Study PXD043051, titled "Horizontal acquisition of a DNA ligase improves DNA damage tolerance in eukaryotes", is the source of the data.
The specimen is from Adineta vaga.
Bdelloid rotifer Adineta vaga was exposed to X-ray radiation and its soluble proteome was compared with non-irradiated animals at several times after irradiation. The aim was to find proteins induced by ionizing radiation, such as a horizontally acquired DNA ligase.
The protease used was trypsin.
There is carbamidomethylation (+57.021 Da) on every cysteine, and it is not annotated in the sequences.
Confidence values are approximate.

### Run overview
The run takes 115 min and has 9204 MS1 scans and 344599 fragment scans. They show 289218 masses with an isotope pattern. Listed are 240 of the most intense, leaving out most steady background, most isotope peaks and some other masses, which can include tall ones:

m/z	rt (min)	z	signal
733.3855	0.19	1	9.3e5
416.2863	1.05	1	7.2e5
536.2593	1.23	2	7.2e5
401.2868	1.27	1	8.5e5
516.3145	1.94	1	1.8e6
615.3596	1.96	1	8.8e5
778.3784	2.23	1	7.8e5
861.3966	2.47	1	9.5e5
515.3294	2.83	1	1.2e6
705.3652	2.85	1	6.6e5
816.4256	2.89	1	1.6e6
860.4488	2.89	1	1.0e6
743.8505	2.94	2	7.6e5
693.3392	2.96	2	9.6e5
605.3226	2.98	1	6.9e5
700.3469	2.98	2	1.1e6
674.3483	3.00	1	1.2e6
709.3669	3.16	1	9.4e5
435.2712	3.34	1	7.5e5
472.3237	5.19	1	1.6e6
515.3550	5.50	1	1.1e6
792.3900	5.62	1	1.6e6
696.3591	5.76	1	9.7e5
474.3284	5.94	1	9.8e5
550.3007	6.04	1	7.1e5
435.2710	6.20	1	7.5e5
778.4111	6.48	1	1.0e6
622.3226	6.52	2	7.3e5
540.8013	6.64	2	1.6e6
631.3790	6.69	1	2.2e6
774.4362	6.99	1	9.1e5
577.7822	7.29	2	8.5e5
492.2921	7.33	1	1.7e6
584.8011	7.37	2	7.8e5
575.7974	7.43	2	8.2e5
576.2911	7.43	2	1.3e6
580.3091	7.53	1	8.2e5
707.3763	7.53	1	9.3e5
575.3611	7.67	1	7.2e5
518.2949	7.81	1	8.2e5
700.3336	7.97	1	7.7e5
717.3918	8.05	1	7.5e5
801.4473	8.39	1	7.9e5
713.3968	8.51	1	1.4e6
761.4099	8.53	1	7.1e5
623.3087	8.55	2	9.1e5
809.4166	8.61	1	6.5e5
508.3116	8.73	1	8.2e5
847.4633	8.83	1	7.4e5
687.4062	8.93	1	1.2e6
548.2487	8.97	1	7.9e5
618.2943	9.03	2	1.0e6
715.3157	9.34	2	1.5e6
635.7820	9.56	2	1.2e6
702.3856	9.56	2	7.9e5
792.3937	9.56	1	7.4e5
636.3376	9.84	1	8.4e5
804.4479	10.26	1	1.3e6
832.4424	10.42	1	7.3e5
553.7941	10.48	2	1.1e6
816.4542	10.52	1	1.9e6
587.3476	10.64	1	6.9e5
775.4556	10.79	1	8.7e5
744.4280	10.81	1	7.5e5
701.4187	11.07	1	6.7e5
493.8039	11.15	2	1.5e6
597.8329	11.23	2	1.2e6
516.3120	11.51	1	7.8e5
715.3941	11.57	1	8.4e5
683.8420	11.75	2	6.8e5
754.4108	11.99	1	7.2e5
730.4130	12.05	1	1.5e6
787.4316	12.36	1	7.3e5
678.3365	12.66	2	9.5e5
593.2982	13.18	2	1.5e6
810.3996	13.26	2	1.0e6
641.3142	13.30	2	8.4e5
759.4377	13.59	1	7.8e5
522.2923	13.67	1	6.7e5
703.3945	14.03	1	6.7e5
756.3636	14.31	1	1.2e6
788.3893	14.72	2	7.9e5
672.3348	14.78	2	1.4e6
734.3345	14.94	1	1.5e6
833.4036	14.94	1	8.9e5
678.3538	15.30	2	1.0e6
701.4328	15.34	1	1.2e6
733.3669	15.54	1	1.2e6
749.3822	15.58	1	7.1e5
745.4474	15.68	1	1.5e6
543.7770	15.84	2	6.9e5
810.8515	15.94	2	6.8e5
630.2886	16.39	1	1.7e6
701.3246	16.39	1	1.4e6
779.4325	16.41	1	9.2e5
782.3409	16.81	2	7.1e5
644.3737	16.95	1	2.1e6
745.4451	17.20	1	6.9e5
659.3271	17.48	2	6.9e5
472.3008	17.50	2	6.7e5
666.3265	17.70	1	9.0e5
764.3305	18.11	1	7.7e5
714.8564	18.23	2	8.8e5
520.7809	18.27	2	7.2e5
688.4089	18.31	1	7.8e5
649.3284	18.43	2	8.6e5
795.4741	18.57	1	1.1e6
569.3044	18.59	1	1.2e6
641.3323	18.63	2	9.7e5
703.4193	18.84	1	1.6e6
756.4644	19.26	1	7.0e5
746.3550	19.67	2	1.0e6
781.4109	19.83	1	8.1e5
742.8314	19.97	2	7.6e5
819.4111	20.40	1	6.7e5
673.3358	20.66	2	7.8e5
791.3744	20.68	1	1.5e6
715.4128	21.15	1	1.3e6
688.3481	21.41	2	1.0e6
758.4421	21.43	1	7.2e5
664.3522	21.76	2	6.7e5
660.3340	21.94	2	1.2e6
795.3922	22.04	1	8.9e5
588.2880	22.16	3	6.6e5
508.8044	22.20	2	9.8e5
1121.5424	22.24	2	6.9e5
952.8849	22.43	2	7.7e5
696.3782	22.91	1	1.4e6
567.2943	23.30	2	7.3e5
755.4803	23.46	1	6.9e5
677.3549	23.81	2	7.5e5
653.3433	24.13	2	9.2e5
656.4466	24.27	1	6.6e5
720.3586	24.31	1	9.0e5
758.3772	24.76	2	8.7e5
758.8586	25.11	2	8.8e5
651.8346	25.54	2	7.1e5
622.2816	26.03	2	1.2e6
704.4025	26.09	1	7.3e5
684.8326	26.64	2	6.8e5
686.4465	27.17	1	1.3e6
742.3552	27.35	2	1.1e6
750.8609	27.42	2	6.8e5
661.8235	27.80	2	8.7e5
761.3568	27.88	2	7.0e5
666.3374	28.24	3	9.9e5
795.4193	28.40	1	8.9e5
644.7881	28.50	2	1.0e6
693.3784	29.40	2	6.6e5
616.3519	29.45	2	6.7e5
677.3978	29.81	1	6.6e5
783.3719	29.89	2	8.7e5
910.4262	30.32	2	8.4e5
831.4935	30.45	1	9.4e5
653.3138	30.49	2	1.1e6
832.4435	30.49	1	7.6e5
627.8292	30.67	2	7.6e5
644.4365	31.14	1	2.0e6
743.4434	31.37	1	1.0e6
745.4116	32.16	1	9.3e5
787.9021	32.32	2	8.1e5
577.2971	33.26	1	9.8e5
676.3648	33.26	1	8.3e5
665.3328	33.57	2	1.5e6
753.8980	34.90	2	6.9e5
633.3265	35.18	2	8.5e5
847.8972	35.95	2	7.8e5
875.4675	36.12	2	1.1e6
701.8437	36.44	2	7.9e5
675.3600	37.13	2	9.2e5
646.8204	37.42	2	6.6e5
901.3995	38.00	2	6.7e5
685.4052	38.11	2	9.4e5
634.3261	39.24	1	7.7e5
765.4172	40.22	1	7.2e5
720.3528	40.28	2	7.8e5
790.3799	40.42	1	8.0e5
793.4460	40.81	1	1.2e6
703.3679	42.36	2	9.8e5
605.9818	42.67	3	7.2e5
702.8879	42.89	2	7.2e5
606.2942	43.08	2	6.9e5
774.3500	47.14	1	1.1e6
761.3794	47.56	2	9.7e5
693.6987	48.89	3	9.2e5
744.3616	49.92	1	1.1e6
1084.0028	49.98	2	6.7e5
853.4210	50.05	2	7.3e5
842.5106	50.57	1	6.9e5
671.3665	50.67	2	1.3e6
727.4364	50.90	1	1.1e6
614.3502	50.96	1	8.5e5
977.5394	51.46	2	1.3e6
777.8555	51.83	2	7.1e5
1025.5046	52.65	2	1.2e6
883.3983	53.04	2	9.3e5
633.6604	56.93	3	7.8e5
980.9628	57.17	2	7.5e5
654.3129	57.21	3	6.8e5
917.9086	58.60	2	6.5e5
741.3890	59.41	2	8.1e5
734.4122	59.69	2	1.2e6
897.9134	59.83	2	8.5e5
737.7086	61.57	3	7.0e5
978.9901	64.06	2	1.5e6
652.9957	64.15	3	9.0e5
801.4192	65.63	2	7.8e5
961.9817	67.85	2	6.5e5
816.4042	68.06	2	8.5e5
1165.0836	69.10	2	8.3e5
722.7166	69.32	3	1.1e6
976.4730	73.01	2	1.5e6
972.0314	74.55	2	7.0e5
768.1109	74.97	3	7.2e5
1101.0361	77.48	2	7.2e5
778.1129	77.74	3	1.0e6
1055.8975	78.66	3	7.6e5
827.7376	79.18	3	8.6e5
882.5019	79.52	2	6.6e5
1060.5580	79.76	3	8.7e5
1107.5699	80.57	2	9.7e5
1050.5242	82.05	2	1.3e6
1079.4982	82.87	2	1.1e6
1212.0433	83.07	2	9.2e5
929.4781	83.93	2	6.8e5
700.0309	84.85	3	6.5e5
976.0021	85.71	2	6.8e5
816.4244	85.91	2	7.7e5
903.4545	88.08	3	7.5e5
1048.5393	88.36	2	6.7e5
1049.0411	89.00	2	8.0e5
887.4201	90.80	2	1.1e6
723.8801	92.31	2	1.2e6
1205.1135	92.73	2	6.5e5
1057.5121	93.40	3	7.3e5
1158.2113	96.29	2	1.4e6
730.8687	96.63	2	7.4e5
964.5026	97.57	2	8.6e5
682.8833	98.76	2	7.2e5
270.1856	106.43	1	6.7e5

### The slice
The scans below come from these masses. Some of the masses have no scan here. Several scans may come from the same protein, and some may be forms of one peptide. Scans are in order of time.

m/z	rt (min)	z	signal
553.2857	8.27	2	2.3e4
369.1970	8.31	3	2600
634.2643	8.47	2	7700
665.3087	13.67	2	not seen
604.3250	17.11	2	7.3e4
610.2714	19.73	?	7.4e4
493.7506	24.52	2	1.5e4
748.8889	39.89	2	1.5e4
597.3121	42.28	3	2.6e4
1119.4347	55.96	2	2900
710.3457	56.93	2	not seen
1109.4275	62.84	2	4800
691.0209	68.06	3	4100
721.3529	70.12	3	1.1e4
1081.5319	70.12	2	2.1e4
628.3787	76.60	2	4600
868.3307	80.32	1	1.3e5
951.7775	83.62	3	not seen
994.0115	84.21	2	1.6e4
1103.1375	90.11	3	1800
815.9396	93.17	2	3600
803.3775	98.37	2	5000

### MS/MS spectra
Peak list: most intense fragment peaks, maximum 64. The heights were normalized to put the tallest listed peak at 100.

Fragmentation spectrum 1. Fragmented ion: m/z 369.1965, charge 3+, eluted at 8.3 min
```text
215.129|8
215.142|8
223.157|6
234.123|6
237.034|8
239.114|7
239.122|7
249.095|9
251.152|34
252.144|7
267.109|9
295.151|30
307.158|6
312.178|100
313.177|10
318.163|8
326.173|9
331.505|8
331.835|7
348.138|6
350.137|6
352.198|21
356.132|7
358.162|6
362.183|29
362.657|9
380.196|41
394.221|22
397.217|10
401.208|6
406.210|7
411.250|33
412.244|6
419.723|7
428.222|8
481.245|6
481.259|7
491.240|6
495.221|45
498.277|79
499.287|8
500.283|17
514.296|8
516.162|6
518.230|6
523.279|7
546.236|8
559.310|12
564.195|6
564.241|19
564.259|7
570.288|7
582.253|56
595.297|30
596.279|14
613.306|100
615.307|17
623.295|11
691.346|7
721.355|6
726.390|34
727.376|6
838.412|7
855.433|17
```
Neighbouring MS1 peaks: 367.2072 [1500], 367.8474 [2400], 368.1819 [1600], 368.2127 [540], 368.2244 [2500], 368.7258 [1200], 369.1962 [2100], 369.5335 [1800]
Interpretation: LHEIDSVHR
Estimated confidence: firm, 99%
Alternatives: none in contention
Peaks accounted for: 312.178 (y2), 613.306 (y5), 498.277 (y4), 495.221 (internal HEID), 380.196 (b3), 251.152 (b2), 726.390 (y6), 411.250 (y3), 595.297 (y5-H2O), 295.151 (y2-NH3), 362.183 (b3-H2O), 394.221 (y3-NH3), 352.198 (a3), 855.433 (y7), 596.279 (y5-NH3), 267.109 (internal HE), 428.222 (y7++), 331.505 (y8+++), 838.412 (y7-NH3), 239.114 (internal HE-CO), 307.158 (y5++), 358.162 (internal EID), 481.245 (y4-NH3), 223.157 (a2)

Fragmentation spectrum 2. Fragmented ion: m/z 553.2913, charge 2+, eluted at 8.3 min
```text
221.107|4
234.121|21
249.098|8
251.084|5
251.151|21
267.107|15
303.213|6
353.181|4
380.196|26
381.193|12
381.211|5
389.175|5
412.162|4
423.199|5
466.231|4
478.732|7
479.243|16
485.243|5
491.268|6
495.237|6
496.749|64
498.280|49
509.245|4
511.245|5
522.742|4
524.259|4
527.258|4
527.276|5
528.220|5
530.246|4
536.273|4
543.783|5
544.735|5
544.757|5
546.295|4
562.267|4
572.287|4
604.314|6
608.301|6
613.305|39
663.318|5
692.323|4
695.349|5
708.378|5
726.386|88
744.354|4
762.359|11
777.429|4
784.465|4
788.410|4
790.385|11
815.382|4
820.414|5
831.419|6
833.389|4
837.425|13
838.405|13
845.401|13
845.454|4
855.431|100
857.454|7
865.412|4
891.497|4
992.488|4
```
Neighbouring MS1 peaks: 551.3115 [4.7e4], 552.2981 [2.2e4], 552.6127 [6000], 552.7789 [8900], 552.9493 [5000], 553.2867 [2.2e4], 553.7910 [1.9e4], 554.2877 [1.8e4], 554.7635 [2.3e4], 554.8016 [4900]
The same neutral mass as scan 1, at another charge and at about the same time. The peaks in common include that scan's b2, b3, y4, y5, y6 and y7.
Interpretation: LHEIDSVHR
Estimated confidence: firm, 99%
Alternatives: none in contention
Peaks accounted for: 855.431 (y7), 726.386 (y6), 496.749 (y8++), 498.280 (y4), 613.305 (y5), 380.196 (b3), 251.151 (b2), 267.107 (internal HE), 837.425 (y7-H2O), 838.405 (y7-NH3), 249.098 (internal HE-H2O), 608.301 (b5), 708.378 (y6-H2O), 695.349 (b6), 466.231 (b8++), 992.488 (y8)

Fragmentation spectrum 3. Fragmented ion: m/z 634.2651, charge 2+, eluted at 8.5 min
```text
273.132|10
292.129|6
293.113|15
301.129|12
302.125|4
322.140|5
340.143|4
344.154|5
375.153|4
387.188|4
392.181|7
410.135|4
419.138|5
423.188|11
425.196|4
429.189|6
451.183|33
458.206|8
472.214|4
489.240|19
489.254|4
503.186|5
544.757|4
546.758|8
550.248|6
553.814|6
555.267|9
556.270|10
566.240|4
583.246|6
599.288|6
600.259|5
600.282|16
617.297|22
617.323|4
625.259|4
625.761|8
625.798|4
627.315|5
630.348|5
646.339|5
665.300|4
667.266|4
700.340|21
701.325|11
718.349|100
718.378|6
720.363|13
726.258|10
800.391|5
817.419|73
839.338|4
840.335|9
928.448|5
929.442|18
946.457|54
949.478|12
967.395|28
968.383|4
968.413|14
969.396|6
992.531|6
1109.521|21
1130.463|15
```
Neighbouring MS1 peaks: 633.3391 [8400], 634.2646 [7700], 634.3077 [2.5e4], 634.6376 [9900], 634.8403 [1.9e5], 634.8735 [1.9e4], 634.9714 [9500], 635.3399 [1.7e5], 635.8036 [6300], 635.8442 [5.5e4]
Interpretation: HYGAISCDGCK
Estimated confidence: good, 90%
Alternatives: none in contention
Peaks accounted for: 967.395 (y9), 1130.463 (y10), 301.129 (b2), 726.258 (y6), 273.132 (a2), 429.189 (b4), 839.338 (y7), 340.143 (b3-H2O), 625.259 (parent-H2O++)

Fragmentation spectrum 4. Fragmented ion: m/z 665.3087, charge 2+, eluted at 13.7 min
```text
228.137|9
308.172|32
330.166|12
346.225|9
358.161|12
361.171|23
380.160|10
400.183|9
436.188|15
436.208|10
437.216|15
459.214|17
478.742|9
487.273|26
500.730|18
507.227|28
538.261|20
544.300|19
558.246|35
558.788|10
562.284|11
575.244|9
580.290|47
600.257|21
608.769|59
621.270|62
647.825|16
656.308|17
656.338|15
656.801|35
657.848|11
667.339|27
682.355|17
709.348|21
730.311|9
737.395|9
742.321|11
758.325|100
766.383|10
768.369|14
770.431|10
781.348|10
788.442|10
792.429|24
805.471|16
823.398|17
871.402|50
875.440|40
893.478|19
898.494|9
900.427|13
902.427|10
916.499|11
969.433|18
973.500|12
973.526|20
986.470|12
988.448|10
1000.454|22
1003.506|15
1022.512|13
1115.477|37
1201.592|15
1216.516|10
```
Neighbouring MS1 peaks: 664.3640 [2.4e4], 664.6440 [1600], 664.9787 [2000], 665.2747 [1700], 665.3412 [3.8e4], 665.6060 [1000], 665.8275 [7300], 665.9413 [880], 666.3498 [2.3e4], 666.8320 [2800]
Interpretation: LTDELHNACEK
Estimated confidence: firm, 99%
Alternatives: none in contention
Peaks accounted for: 758.325 (y6), 621.270 (y5), 608.769 (y10++), 871.402 (y7), 1115.477 (y9), 558.246 (y9++), 656.801 (parent-NH3++), 507.227 (y4), 1000.454 (y8), 709.348 (b6), 600.257 (y10-NH3++), 500.730 (y8++), 656.308 (parent-H2O++), 459.214 (b4), 823.398 (b7), 436.188 (y3), 358.161 (internal DEL), 330.166 (b3), 436.208 (y7++), 1216.516 (y10)

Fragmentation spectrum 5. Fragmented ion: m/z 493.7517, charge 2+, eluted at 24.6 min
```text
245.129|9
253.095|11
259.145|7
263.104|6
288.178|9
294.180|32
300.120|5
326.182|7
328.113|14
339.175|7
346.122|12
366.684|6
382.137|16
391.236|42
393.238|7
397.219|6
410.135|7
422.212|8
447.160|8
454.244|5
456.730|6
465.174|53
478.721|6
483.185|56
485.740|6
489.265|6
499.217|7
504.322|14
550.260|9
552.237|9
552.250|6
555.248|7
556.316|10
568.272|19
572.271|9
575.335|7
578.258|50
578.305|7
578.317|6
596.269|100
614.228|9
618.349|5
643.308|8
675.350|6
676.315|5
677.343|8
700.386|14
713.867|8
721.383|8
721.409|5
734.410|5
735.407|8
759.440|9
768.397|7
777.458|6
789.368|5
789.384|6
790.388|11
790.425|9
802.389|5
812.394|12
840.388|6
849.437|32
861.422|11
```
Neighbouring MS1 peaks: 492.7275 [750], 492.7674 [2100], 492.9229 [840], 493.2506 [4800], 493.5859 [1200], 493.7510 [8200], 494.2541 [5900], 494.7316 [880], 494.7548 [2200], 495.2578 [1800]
Interpretation: no confident match

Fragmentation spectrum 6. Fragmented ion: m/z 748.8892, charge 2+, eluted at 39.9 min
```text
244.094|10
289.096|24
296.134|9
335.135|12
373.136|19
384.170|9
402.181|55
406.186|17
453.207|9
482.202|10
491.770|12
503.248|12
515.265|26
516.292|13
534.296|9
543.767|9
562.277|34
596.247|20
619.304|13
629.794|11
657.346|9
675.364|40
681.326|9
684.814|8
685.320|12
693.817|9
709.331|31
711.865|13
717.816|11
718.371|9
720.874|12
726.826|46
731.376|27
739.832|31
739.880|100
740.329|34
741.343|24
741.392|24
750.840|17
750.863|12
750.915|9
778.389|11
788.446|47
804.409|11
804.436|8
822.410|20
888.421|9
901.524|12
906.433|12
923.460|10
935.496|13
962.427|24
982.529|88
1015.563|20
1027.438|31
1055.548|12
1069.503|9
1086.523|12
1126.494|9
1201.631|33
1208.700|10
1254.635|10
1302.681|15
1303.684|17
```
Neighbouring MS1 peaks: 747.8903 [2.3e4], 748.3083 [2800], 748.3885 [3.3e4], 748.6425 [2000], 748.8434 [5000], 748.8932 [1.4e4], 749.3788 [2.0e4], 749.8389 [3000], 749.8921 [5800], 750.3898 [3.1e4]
Interpretation: GHTGENLLLGVACR
Estimated confidence: tentative, 50%
Alternatives: GHTGENLILGVACR [tentative, 50%]
The sequence fits with Ile and with Leu.
Fragments explained for the leading candidate: 739.880 (parent-H2O++), 788.446 (y7), 675.364 (y6), 562.277 (y5), 1201.631 (y11), 709.331 (b7), 596.247 (b6), 822.410 (b8), 1015.563 (y9), 406.186 (y3), 1303.684 (y12 13C), 1302.681 (y12), 935.496 (b9), 711.865 (y13-NH3++), 901.524 (y8), 804.409 (b8-H2O), 482.202 (b5), 296.134 (b3)

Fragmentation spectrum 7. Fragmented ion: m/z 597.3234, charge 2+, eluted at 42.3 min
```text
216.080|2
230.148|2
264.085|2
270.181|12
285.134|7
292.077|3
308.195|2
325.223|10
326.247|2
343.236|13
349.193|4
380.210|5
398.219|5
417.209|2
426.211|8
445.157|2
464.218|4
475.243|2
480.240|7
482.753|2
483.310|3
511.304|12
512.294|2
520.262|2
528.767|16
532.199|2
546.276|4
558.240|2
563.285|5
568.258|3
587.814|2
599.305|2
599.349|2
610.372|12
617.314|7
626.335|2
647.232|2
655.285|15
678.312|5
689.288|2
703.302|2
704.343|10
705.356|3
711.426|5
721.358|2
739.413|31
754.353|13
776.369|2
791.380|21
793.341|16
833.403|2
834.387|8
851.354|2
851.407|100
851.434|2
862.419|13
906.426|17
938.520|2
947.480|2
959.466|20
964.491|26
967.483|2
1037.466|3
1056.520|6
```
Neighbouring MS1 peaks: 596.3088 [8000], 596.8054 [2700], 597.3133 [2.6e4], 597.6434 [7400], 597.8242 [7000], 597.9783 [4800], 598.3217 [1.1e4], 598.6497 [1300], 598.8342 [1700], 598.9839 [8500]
Interpretation: TKLPVSMFDR
Estimated confidence: fair, 80%
Alternatives: none in contention
Peaks accounted for: 851.407 (y7), 739.413 (b7-H2O), 964.491 (y8), 655.285 (y5), 343.236 (b3), 754.353 (y6), 270.181 (b5++), 325.223 (b3-H2O), 834.387 (y7-NH3), 426.211 (y7++), 568.258 (y4), 482.753 (y8++), 833.403 (y7-H2O), 417.209 (y7-H2O++), 230.148 (b2), 947.480 (y8-NH3)

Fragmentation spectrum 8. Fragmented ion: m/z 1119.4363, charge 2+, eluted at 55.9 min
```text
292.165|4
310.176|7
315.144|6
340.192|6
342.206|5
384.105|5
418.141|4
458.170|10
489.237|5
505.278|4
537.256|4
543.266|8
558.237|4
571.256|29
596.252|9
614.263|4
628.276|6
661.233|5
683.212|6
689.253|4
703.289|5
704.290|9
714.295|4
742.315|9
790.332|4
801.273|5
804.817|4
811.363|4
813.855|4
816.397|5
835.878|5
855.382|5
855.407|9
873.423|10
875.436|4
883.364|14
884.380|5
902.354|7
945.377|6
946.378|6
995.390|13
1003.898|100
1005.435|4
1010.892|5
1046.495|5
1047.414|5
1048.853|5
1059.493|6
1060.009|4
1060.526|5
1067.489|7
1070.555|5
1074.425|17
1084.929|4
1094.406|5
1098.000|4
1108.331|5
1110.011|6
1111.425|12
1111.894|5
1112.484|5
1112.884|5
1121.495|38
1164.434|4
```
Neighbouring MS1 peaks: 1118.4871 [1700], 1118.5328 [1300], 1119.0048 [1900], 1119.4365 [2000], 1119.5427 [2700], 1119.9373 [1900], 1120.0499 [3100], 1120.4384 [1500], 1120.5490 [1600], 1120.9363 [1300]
Interpretation: ACPELGNCDFEQDMCTYK
Estimated confidence: firm, 99%
Alternatives: none in contention
Peaks accounted for: 1003.898 (y16++), 571.256 (b5), 1074.425 (y8), 995.390 (y16-NH3++), 458.170 (b4), 742.315 (b7), 310.176 (y2), 902.354 (b8), 946.378 (y15-H2O++), 945.377 (y7), 628.276 (b6), 292.165 (y2-H2O), 1164.434 (b10)

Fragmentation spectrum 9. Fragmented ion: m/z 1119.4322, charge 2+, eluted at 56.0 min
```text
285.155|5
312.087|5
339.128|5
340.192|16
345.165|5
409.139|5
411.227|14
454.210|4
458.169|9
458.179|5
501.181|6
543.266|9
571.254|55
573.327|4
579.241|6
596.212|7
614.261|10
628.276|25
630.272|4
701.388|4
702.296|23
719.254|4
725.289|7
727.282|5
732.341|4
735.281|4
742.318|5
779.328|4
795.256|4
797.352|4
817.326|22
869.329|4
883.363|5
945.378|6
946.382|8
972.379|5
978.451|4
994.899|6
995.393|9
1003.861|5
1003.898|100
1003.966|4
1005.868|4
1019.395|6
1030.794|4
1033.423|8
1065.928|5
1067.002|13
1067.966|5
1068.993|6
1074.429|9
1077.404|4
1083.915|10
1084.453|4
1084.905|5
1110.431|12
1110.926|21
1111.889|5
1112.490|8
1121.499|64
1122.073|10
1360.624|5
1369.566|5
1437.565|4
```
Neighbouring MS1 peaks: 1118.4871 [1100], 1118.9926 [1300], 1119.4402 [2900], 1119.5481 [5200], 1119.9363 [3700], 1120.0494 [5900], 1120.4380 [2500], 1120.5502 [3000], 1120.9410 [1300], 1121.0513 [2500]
Same precursor as scan 8 and at about the same time. Recurring here: scan 8's b4, b5, b6, b7, y7, y8 and y16++.
Interpretation: ACPELGNCDFEQDMCTYK
Estimated confidence: firm, 99%
Alternatives: none in contention
Peaks accounted for: 1003.898 (y16++), 571.254 (b5), 628.276 (b6), 702.296 (y5), 817.326 (y6), 1110.926 (parent-NH3++), 411.227 (y3), 1110.431 (parent-H2O++), 1083.915 (y17++), 458.169 (b4), 995.393 (y16-NH3++), 1074.429 (y8), 946.382 (y15-H2O++), 725.289 (b7-NH3), 945.378 (y7), 994.899 (y16-H2O++), 742.318 (b7), 285.155 (internal LGN)

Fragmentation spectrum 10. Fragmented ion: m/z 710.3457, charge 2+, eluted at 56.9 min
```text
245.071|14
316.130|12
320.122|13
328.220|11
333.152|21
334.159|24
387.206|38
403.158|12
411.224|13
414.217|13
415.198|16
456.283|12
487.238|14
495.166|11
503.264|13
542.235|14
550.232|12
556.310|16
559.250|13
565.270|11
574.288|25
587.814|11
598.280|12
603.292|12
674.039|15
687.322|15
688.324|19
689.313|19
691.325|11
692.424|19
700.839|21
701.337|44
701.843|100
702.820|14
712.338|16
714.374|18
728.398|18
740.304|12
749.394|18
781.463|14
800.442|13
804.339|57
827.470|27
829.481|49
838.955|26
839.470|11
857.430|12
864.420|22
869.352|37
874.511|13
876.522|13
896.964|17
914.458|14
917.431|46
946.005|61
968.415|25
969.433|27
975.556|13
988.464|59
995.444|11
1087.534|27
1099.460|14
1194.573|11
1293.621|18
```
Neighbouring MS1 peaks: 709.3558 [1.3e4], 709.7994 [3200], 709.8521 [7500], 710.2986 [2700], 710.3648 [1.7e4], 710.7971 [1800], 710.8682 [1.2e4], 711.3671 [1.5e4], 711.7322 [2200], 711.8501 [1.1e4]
Interpretation: QGFVALDDYTYK
Estimated confidence: firm, 99%
Alternatives: none in contention
Peaks accounted for: 701.843 (parent-NH3++), 988.464 (y8), 804.339 (y6), 917.431 (y7), 701.337 (parent-H2O++), 1087.534 (y9), 574.288 (y4), 333.152 (b3), 689.313 (y5), 415.198 (b4-NH3), 411.224 (y3), 503.264 (b5), 414.217 (b4-H2O), 316.130 (b3-NH3)

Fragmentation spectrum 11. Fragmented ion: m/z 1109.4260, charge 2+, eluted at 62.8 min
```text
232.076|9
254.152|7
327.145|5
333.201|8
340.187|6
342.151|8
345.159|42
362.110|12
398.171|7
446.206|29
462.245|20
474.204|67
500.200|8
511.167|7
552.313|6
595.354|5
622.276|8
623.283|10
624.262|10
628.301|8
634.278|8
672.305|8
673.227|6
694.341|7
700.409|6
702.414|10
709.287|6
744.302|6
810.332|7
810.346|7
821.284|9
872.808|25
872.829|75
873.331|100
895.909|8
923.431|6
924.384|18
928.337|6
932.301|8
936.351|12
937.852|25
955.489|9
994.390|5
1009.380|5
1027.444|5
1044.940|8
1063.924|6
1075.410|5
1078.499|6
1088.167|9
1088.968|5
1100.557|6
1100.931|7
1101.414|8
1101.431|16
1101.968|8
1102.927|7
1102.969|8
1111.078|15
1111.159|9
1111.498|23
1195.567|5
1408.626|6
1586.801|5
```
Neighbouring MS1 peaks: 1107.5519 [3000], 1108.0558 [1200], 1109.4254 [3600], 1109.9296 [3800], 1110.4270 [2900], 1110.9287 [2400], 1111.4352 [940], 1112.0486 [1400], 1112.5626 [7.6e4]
Interpretation: ACLEPGDCDFENGMCTWR
Estimated confidence: good, 90%
Alternatives: none in contention
Peaks accounted for: 873.331 (y14++ 13C), 872.829 (y14++), 474.204 (b4), 345.159 (b3), 446.206 (a4), 462.245 (y3), 924.384 (y7), 232.076 (b2), 622.276 (y4), 810.332 (y6), 340.187 (internal LEP), 928.337 (y15-H2O++), 327.145 (b3-H2O)

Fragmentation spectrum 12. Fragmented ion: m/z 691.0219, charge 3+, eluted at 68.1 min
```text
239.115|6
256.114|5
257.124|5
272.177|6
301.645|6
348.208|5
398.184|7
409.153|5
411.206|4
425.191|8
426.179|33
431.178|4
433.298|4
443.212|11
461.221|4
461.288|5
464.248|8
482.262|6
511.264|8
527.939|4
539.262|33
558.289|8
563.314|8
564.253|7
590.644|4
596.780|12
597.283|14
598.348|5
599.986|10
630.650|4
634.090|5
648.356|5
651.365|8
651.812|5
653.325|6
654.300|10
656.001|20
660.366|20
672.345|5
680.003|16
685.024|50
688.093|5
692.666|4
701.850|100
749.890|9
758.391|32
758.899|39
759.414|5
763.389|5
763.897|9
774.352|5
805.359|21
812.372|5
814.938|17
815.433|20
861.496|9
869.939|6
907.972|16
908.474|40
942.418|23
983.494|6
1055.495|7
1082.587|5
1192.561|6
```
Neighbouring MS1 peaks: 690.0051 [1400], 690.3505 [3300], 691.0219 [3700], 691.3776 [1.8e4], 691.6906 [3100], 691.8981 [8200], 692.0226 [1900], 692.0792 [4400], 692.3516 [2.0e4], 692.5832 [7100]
Interpretation: QQWILPIHIHCYTFSK
Estimated confidence: firm, 99%
Alternatives: none in contention
Peaks accounted for: 701.850 (y11++), 685.024 (parent-H2O+++), 758.899 (y12++ 13C), 426.179 (b3-NH3), 539.262 (b4-NH3), 758.391 (y12++), 942.418 (y7), 805.359 (y6), 815.433 (y13++ 13C), 814.938 (y13++), 907.972 (y14++), 597.283 (y9++ 13C), 596.780 (y9++), 443.212 (b3), 861.496 (b7-H2O), 749.890 (y12-NH3++), 464.248 (y4-H2O), 425.191 (b3-H2O), 651.365 (b5-H2O), 1055.495 (y8), 482.262 (y4), 653.325 (y10++), 239.115 (b2-H2O), 1192.561 (y9), 257.124 (b2), 461.288 (internal LPIH), 598.348 (internal PIHIH)

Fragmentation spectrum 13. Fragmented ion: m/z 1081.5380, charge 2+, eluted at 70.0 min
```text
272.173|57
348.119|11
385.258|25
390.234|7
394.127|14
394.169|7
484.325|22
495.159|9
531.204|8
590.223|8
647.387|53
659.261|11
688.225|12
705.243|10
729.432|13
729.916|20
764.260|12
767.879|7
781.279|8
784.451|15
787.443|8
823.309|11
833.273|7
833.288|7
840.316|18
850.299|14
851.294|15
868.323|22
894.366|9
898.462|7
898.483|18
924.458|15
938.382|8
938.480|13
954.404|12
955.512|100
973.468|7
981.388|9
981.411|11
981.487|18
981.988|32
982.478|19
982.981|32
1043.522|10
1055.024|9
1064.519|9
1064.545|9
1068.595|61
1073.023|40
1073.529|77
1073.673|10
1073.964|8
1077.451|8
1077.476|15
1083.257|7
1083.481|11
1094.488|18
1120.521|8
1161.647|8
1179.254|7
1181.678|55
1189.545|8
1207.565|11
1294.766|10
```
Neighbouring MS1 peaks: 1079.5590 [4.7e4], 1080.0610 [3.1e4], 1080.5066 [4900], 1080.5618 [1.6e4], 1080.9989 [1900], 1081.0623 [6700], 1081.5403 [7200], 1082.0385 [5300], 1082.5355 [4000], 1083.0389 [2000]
Interpretation: SLNCDDYLLLGNHYVIPR
Estimated confidence: firm, 99%
Alternatives: none in contention
Peaks accounted for: 955.512 (y8), 1073.529 (parent-NH3++ 13C), 1068.595 (y9), 272.173 (y2), 1181.678 (y10), 647.387 (y5), 1073.023 (parent-NH3++), 981.988 (y16++ 13C), 385.258 (y3), 484.325 (y4), 868.323 (b7), 898.483 (y7), 840.316 (a7), 981.487 (y16++), 1094.488 (b9), 784.451 (y6), 851.294 (b7-NH3), 924.458 (y15++), 850.299 (b7-H2O), 394.127 (internal DDY), 938.480 (y8-NH3), 688.225 (b6-NH3), 1207.565 (b10), 705.243 (b6), 1294.766 (y11), 981.388 (b8), 1077.451 (b9-NH3), 590.223 (b5), 1189.545 (b10-H2O)

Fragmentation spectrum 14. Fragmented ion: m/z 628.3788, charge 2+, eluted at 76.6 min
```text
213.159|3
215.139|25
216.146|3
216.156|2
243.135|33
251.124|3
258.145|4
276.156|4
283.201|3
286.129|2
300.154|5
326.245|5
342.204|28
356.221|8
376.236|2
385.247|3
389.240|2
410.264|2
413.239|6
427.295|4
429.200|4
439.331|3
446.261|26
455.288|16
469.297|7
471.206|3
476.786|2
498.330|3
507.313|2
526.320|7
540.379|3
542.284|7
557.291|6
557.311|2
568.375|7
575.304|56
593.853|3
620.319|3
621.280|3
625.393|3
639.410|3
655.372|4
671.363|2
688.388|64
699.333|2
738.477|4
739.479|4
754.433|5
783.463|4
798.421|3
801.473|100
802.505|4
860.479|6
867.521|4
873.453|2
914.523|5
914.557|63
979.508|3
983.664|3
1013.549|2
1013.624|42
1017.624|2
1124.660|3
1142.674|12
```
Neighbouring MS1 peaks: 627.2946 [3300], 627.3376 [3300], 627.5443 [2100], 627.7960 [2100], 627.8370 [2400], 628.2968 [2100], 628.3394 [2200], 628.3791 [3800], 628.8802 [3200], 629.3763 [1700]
Interpretation: LEVLLLEGLEK
Estimated confidence: firm, 99%
Alternatives: none in contention
Peaks accounted for: 801.473 (y7), 688.388 (y6), 914.557 (y8), 575.304 (y5), 1013.624 (y9), 243.135 (b2), 342.204 (b3), 446.261 (y4), 215.139 (a2), 455.288 (b4), 1142.674 (y10), 356.221 (internal LLE), 568.375 (b5), 557.291 (y5-H2O), 413.239 (internal LLEG), 300.154 (internal LEG), 326.245 (internal VLL), 783.463 (y7-H2O), 276.156 (y2), 867.521 (b8), 429.200 (internal EGLE), 258.145 (y2-H2O), 427.295 (a4), 1124.660 (y10-H2O), 540.379 (a5), 439.331 (internal VLLL), 213.159 (internal VL), 389.240 (y3), 671.363 (y6-NH3), 507.313 (y9++)

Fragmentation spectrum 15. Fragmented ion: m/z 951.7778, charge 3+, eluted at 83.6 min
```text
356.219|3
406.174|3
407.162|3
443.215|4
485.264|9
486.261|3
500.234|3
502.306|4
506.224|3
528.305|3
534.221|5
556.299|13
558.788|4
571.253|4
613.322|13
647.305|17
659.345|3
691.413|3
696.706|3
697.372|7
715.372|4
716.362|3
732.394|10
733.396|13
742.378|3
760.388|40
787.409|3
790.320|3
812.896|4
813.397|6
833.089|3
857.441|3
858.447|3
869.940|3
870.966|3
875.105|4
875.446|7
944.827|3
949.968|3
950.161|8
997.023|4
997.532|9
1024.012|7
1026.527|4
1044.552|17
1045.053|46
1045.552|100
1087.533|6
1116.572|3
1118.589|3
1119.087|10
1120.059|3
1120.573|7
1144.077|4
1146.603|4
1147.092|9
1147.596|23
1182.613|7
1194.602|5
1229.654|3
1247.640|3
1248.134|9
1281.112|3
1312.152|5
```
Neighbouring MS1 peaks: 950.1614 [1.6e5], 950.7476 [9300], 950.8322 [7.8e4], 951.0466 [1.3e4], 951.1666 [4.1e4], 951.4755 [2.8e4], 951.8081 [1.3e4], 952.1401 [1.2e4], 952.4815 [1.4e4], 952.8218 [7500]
Interpretation: EYNCLQFYYHQLGADVDTLNVYK
Estimated confidence: good, 90%
Alternatives: none in contention
Peaks accounted for: 1087.533 (y18++), 1194.602 (y11), 1144.077 (y19++), 949.968 (y16++), 790.320 (b6-H2O), 1281.112 (y21++)

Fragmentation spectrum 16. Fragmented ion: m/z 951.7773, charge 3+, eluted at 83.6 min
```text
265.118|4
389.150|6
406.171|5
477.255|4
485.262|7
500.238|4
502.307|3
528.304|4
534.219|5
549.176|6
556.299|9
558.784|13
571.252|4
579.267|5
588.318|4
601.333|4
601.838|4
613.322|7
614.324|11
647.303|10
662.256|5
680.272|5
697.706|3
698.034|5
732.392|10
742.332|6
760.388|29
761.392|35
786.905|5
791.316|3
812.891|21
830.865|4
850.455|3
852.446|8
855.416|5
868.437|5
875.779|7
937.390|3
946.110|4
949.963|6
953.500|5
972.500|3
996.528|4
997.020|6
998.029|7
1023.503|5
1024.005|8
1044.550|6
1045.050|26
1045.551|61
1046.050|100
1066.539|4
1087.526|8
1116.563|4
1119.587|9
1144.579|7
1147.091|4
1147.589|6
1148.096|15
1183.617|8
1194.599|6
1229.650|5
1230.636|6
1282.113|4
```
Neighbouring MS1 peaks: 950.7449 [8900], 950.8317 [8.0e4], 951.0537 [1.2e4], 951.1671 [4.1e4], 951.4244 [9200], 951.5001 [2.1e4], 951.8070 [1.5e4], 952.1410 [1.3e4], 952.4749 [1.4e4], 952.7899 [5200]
Same precursor as scan 15 and at about the same time. The peaks in common include scan 15's y11, y16++ and y18++.
Interpretation: EYNCLQFYYHQLGADVDTLNVYK
Estimated confidence: good, 90%
Alternatives: none in contention
Peaks accounted for: 1024.005 (y17++ 13C), 852.446 (y7), 1087.526 (y18++), 389.150 (b3-H2O), 549.176 (b4-H2O), 949.963 (y16++), 1194.599 (y11), 662.256 (b5-H2O), 1023.503 (y17++), 786.905 (y14++), 680.272 (b5), 868.437 (y15++), 946.110 (parent-NH3+++), 1066.539 (y9), 265.118 (a2), 937.390 (b7-H2O)

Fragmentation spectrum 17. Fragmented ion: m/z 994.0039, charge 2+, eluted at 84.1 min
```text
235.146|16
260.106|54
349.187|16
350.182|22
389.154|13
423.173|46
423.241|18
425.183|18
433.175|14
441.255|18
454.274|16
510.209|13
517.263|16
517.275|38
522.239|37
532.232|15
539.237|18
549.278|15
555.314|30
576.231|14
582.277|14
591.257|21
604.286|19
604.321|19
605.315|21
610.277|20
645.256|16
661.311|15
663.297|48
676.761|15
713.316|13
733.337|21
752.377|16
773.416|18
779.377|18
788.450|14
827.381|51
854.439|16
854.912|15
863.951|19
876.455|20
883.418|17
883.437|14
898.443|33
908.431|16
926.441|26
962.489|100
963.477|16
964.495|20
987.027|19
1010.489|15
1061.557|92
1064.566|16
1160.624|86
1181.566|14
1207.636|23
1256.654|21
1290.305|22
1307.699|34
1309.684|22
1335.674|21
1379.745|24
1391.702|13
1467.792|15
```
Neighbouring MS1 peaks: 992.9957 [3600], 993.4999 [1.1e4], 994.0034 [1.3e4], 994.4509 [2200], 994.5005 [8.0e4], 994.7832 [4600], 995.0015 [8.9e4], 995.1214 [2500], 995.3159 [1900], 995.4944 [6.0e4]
Interpretation: M[Oxidation]QYVAAFVVSSIASNIDR
Estimated confidence: good, 90%
Alternatives: none in contention
Peaks accounted for: 962.489 (y9), 1061.557 (y10), 1160.624 (y11), 827.381 (b7), 517.275 (y4), 1307.699 (y12), 898.443 (a8), 926.441 (b8), 591.257 (b5-H2O), 908.431 (b8-H2O), 1181.566 (b11-H2O)

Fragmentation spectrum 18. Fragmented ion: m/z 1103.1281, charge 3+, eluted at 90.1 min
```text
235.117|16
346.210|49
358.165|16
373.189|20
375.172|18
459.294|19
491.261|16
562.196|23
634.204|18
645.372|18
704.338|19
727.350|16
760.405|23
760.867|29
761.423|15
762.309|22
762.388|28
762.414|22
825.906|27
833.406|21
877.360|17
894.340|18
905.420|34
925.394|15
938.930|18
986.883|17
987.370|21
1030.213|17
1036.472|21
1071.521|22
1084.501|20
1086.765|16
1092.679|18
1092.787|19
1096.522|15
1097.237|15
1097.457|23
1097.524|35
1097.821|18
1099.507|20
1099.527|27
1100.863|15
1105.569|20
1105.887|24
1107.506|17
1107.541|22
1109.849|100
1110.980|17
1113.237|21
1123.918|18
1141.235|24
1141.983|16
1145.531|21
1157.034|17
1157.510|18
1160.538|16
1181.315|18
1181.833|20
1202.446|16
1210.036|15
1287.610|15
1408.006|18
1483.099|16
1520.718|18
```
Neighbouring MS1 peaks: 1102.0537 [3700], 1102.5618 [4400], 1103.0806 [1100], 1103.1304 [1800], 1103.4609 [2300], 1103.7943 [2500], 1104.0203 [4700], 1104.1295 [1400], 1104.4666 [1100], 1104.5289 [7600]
Interpretation: QNECSFDDGSLCSWTNAADNQFDWLAQK
Estimated confidence: tentative, 60%
Alternatives: none in contention
Peaks accounted for: 346.210 (y3), 760.867 (y13++), 760.405 (y6), 1097.457 (parent-NH3+++), 1084.501 (y18++), 459.294 (y4), 645.372 (y5), 1520.718 (y13), 938.930 (y16-H2O++)

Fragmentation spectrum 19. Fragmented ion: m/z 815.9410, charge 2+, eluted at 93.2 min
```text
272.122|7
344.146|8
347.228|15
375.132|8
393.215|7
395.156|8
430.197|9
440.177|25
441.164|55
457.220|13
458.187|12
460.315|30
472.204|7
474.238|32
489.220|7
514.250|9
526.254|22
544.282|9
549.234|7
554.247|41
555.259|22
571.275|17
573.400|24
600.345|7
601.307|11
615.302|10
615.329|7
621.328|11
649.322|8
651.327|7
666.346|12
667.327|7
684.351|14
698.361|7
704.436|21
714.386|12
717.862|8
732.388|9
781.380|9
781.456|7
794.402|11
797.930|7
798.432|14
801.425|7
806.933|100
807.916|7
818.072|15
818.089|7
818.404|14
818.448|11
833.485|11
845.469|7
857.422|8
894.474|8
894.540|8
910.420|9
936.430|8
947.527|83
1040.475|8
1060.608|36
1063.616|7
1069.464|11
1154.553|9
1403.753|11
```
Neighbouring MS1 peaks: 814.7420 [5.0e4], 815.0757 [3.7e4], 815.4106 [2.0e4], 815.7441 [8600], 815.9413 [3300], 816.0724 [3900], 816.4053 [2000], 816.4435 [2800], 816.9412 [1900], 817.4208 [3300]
Interpretation: QVDDLINEMLLISK
Estimated confidence: firm, 99%
Alternatives: none in contention
Peaks accounted for: 806.933 (parent-H2O++), 947.527 (y8), 441.164 (b4-NH3), 554.247 (b5-NH3), 1060.608 (y9), 460.315 (y4), 440.177 (b4-H2O), 573.400 (y5), 704.436 (y6), 571.275 (b5), 347.228 (y3), 684.351 (b6), 458.187 (b4), 666.346 (b6-H2O), 1403.753 (y12), 833.485 (y7), 910.420 (b8-NH3), 781.380 (b7-NH3), 1154.553 (b10-NH3), 430.197 (a4), 344.146 (internal DDL), 1040.475 (b9-H2O), 375.132 (internal NEM), 667.327 (b6-NH3)

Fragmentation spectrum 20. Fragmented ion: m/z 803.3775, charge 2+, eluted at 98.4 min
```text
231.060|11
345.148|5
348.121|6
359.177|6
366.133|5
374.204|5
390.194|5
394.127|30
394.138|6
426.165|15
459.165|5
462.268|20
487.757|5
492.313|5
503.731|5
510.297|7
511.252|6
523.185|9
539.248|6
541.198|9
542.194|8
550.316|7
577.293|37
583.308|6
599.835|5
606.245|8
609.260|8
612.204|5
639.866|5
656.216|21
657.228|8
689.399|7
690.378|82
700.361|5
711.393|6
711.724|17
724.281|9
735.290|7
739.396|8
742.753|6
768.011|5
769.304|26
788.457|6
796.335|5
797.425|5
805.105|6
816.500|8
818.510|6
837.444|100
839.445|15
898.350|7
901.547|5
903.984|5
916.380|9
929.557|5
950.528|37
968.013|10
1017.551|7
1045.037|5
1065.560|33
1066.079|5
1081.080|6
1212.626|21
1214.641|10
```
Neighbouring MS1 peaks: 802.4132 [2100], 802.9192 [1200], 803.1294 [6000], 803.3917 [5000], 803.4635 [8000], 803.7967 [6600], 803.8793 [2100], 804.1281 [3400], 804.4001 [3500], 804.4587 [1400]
Interpretation: DDYFDLFIDSLSR
Estimated confidence: firm, 99%
Alternatives: none in contention
Peaks accounted for: 837.444 (y7), 690.378 (y6), 950.528 (y8), 577.293 (y5), 1065.560 (y9), 394.127 (b3), 769.304 (b6), 656.216 (b5), 1212.626 (y10), 462.268 (y4), 426.165 (internal DYF), 231.060 (b2), 523.185 (b4-H2O), 916.380 (b7), 541.198 (b4), 898.350 (b7-H2O), 539.248 (internal YFDL), 366.133 (a3)

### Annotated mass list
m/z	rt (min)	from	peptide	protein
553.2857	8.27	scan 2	LHEIDSVHR	tRNA (guanine(37)-N1)-methyltransferase (A0A814MZI4)
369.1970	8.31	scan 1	LHEIDSVHR	tRNA (guanine(37)-N1)-methyltransferase (A0A814MZI4)
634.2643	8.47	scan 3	HYGAISCDGCK	Uncharacterized protein (A0A813QFR4)
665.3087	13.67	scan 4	LTDELHNACEK	Uncharacterized protein (A0A815QMK4)
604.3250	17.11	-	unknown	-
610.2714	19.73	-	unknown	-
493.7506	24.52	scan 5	unknown	-
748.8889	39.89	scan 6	GHTGENLLLGVACR (I or L uncertain)	Uncharacterized protein (A0A813QFR4)
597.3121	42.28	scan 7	TKLPVSMFDR (uncertain)	Oxysterol-binding protein (A0A813MCK7), if the peptide is right
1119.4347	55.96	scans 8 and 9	ACPELGNCDFEQDMCTYK	Uncharacterized protein (A0A814SBD3)
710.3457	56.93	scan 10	QGFVALDDYTYK	Uncharacterized protein (A0A814SBD3)
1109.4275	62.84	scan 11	ACLEPGDCDFENGMCTWR	Uncharacterized protein (A0A814SBD3)
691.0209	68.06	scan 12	QQWILPIHIHCYTFSK	tRNA (guanine(37)-N1)-methyltransferase (A0A814MZI4)
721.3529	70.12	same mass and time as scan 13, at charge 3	SLNCDDYLLLGNHYVIPR	Uncharacterized protein (A0A813QFR4)
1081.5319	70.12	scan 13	SLNCDDYLLLGNHYVIPR	Uncharacterized protein (A0A813QFR4)
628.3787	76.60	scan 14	LEVLLLEGLEK	a variant or close relative of Uncharacterized protein (A0A814SBD3)
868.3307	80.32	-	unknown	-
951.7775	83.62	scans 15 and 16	EYNCLQFYYHQLGADVDTLNVYK	Uncharacterized protein (A0A814SBD3)
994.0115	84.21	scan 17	M[Oxidation]QYVAAFVVSSIASNIDR	Oxysterol-binding protein (A0A813MCK7)
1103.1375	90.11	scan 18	QNECSFDDGSLCSWTNAADNQFDWLAQK (uncertain)	Uncharacterized protein (A0A814SBD3), if the peptide is right
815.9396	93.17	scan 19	QVDDLINEMLLISK	Uncharacterized protein (A0A813QFR4)
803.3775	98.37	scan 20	DDYFDLFIDSLSR	Uncharacterized protein (A0A815QMK4)

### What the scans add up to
- Scans 1, 2 and 12: 2 peptides of tRNA (guanine(37)-N1)-methyltransferase (EDS130_LOCUS19094, A0A814MZI4, Adineta ricciae). These scans cover residues 173-181 and 355-370 of its 436 residues.
- Scans 3, 6, 13 and 19: 4 peptides of Uncharacterized protein (JYZ213_LOCUS3356, A0A813QFR4, Adineta steineri). These scans cover residues 460-470, 635-666 and 776-789 of its 1361 residues.
- Scans 4 and 20: 2 peptides of Uncharacterized protein (EDS130_LOCUS40436, A0A815QMK4, Adineta ricciae). These scans cover residues 430-440 and 598-610 of its 711 residues.
- Scans 8, 9, 10, 11, 14, 15 and 16: 5 peptides of Uncharacterized protein (EDS130_LOCUS22183, A0A814SBD3, Adineta ricciae) or of its close relatives. Scan 18 may belong here too.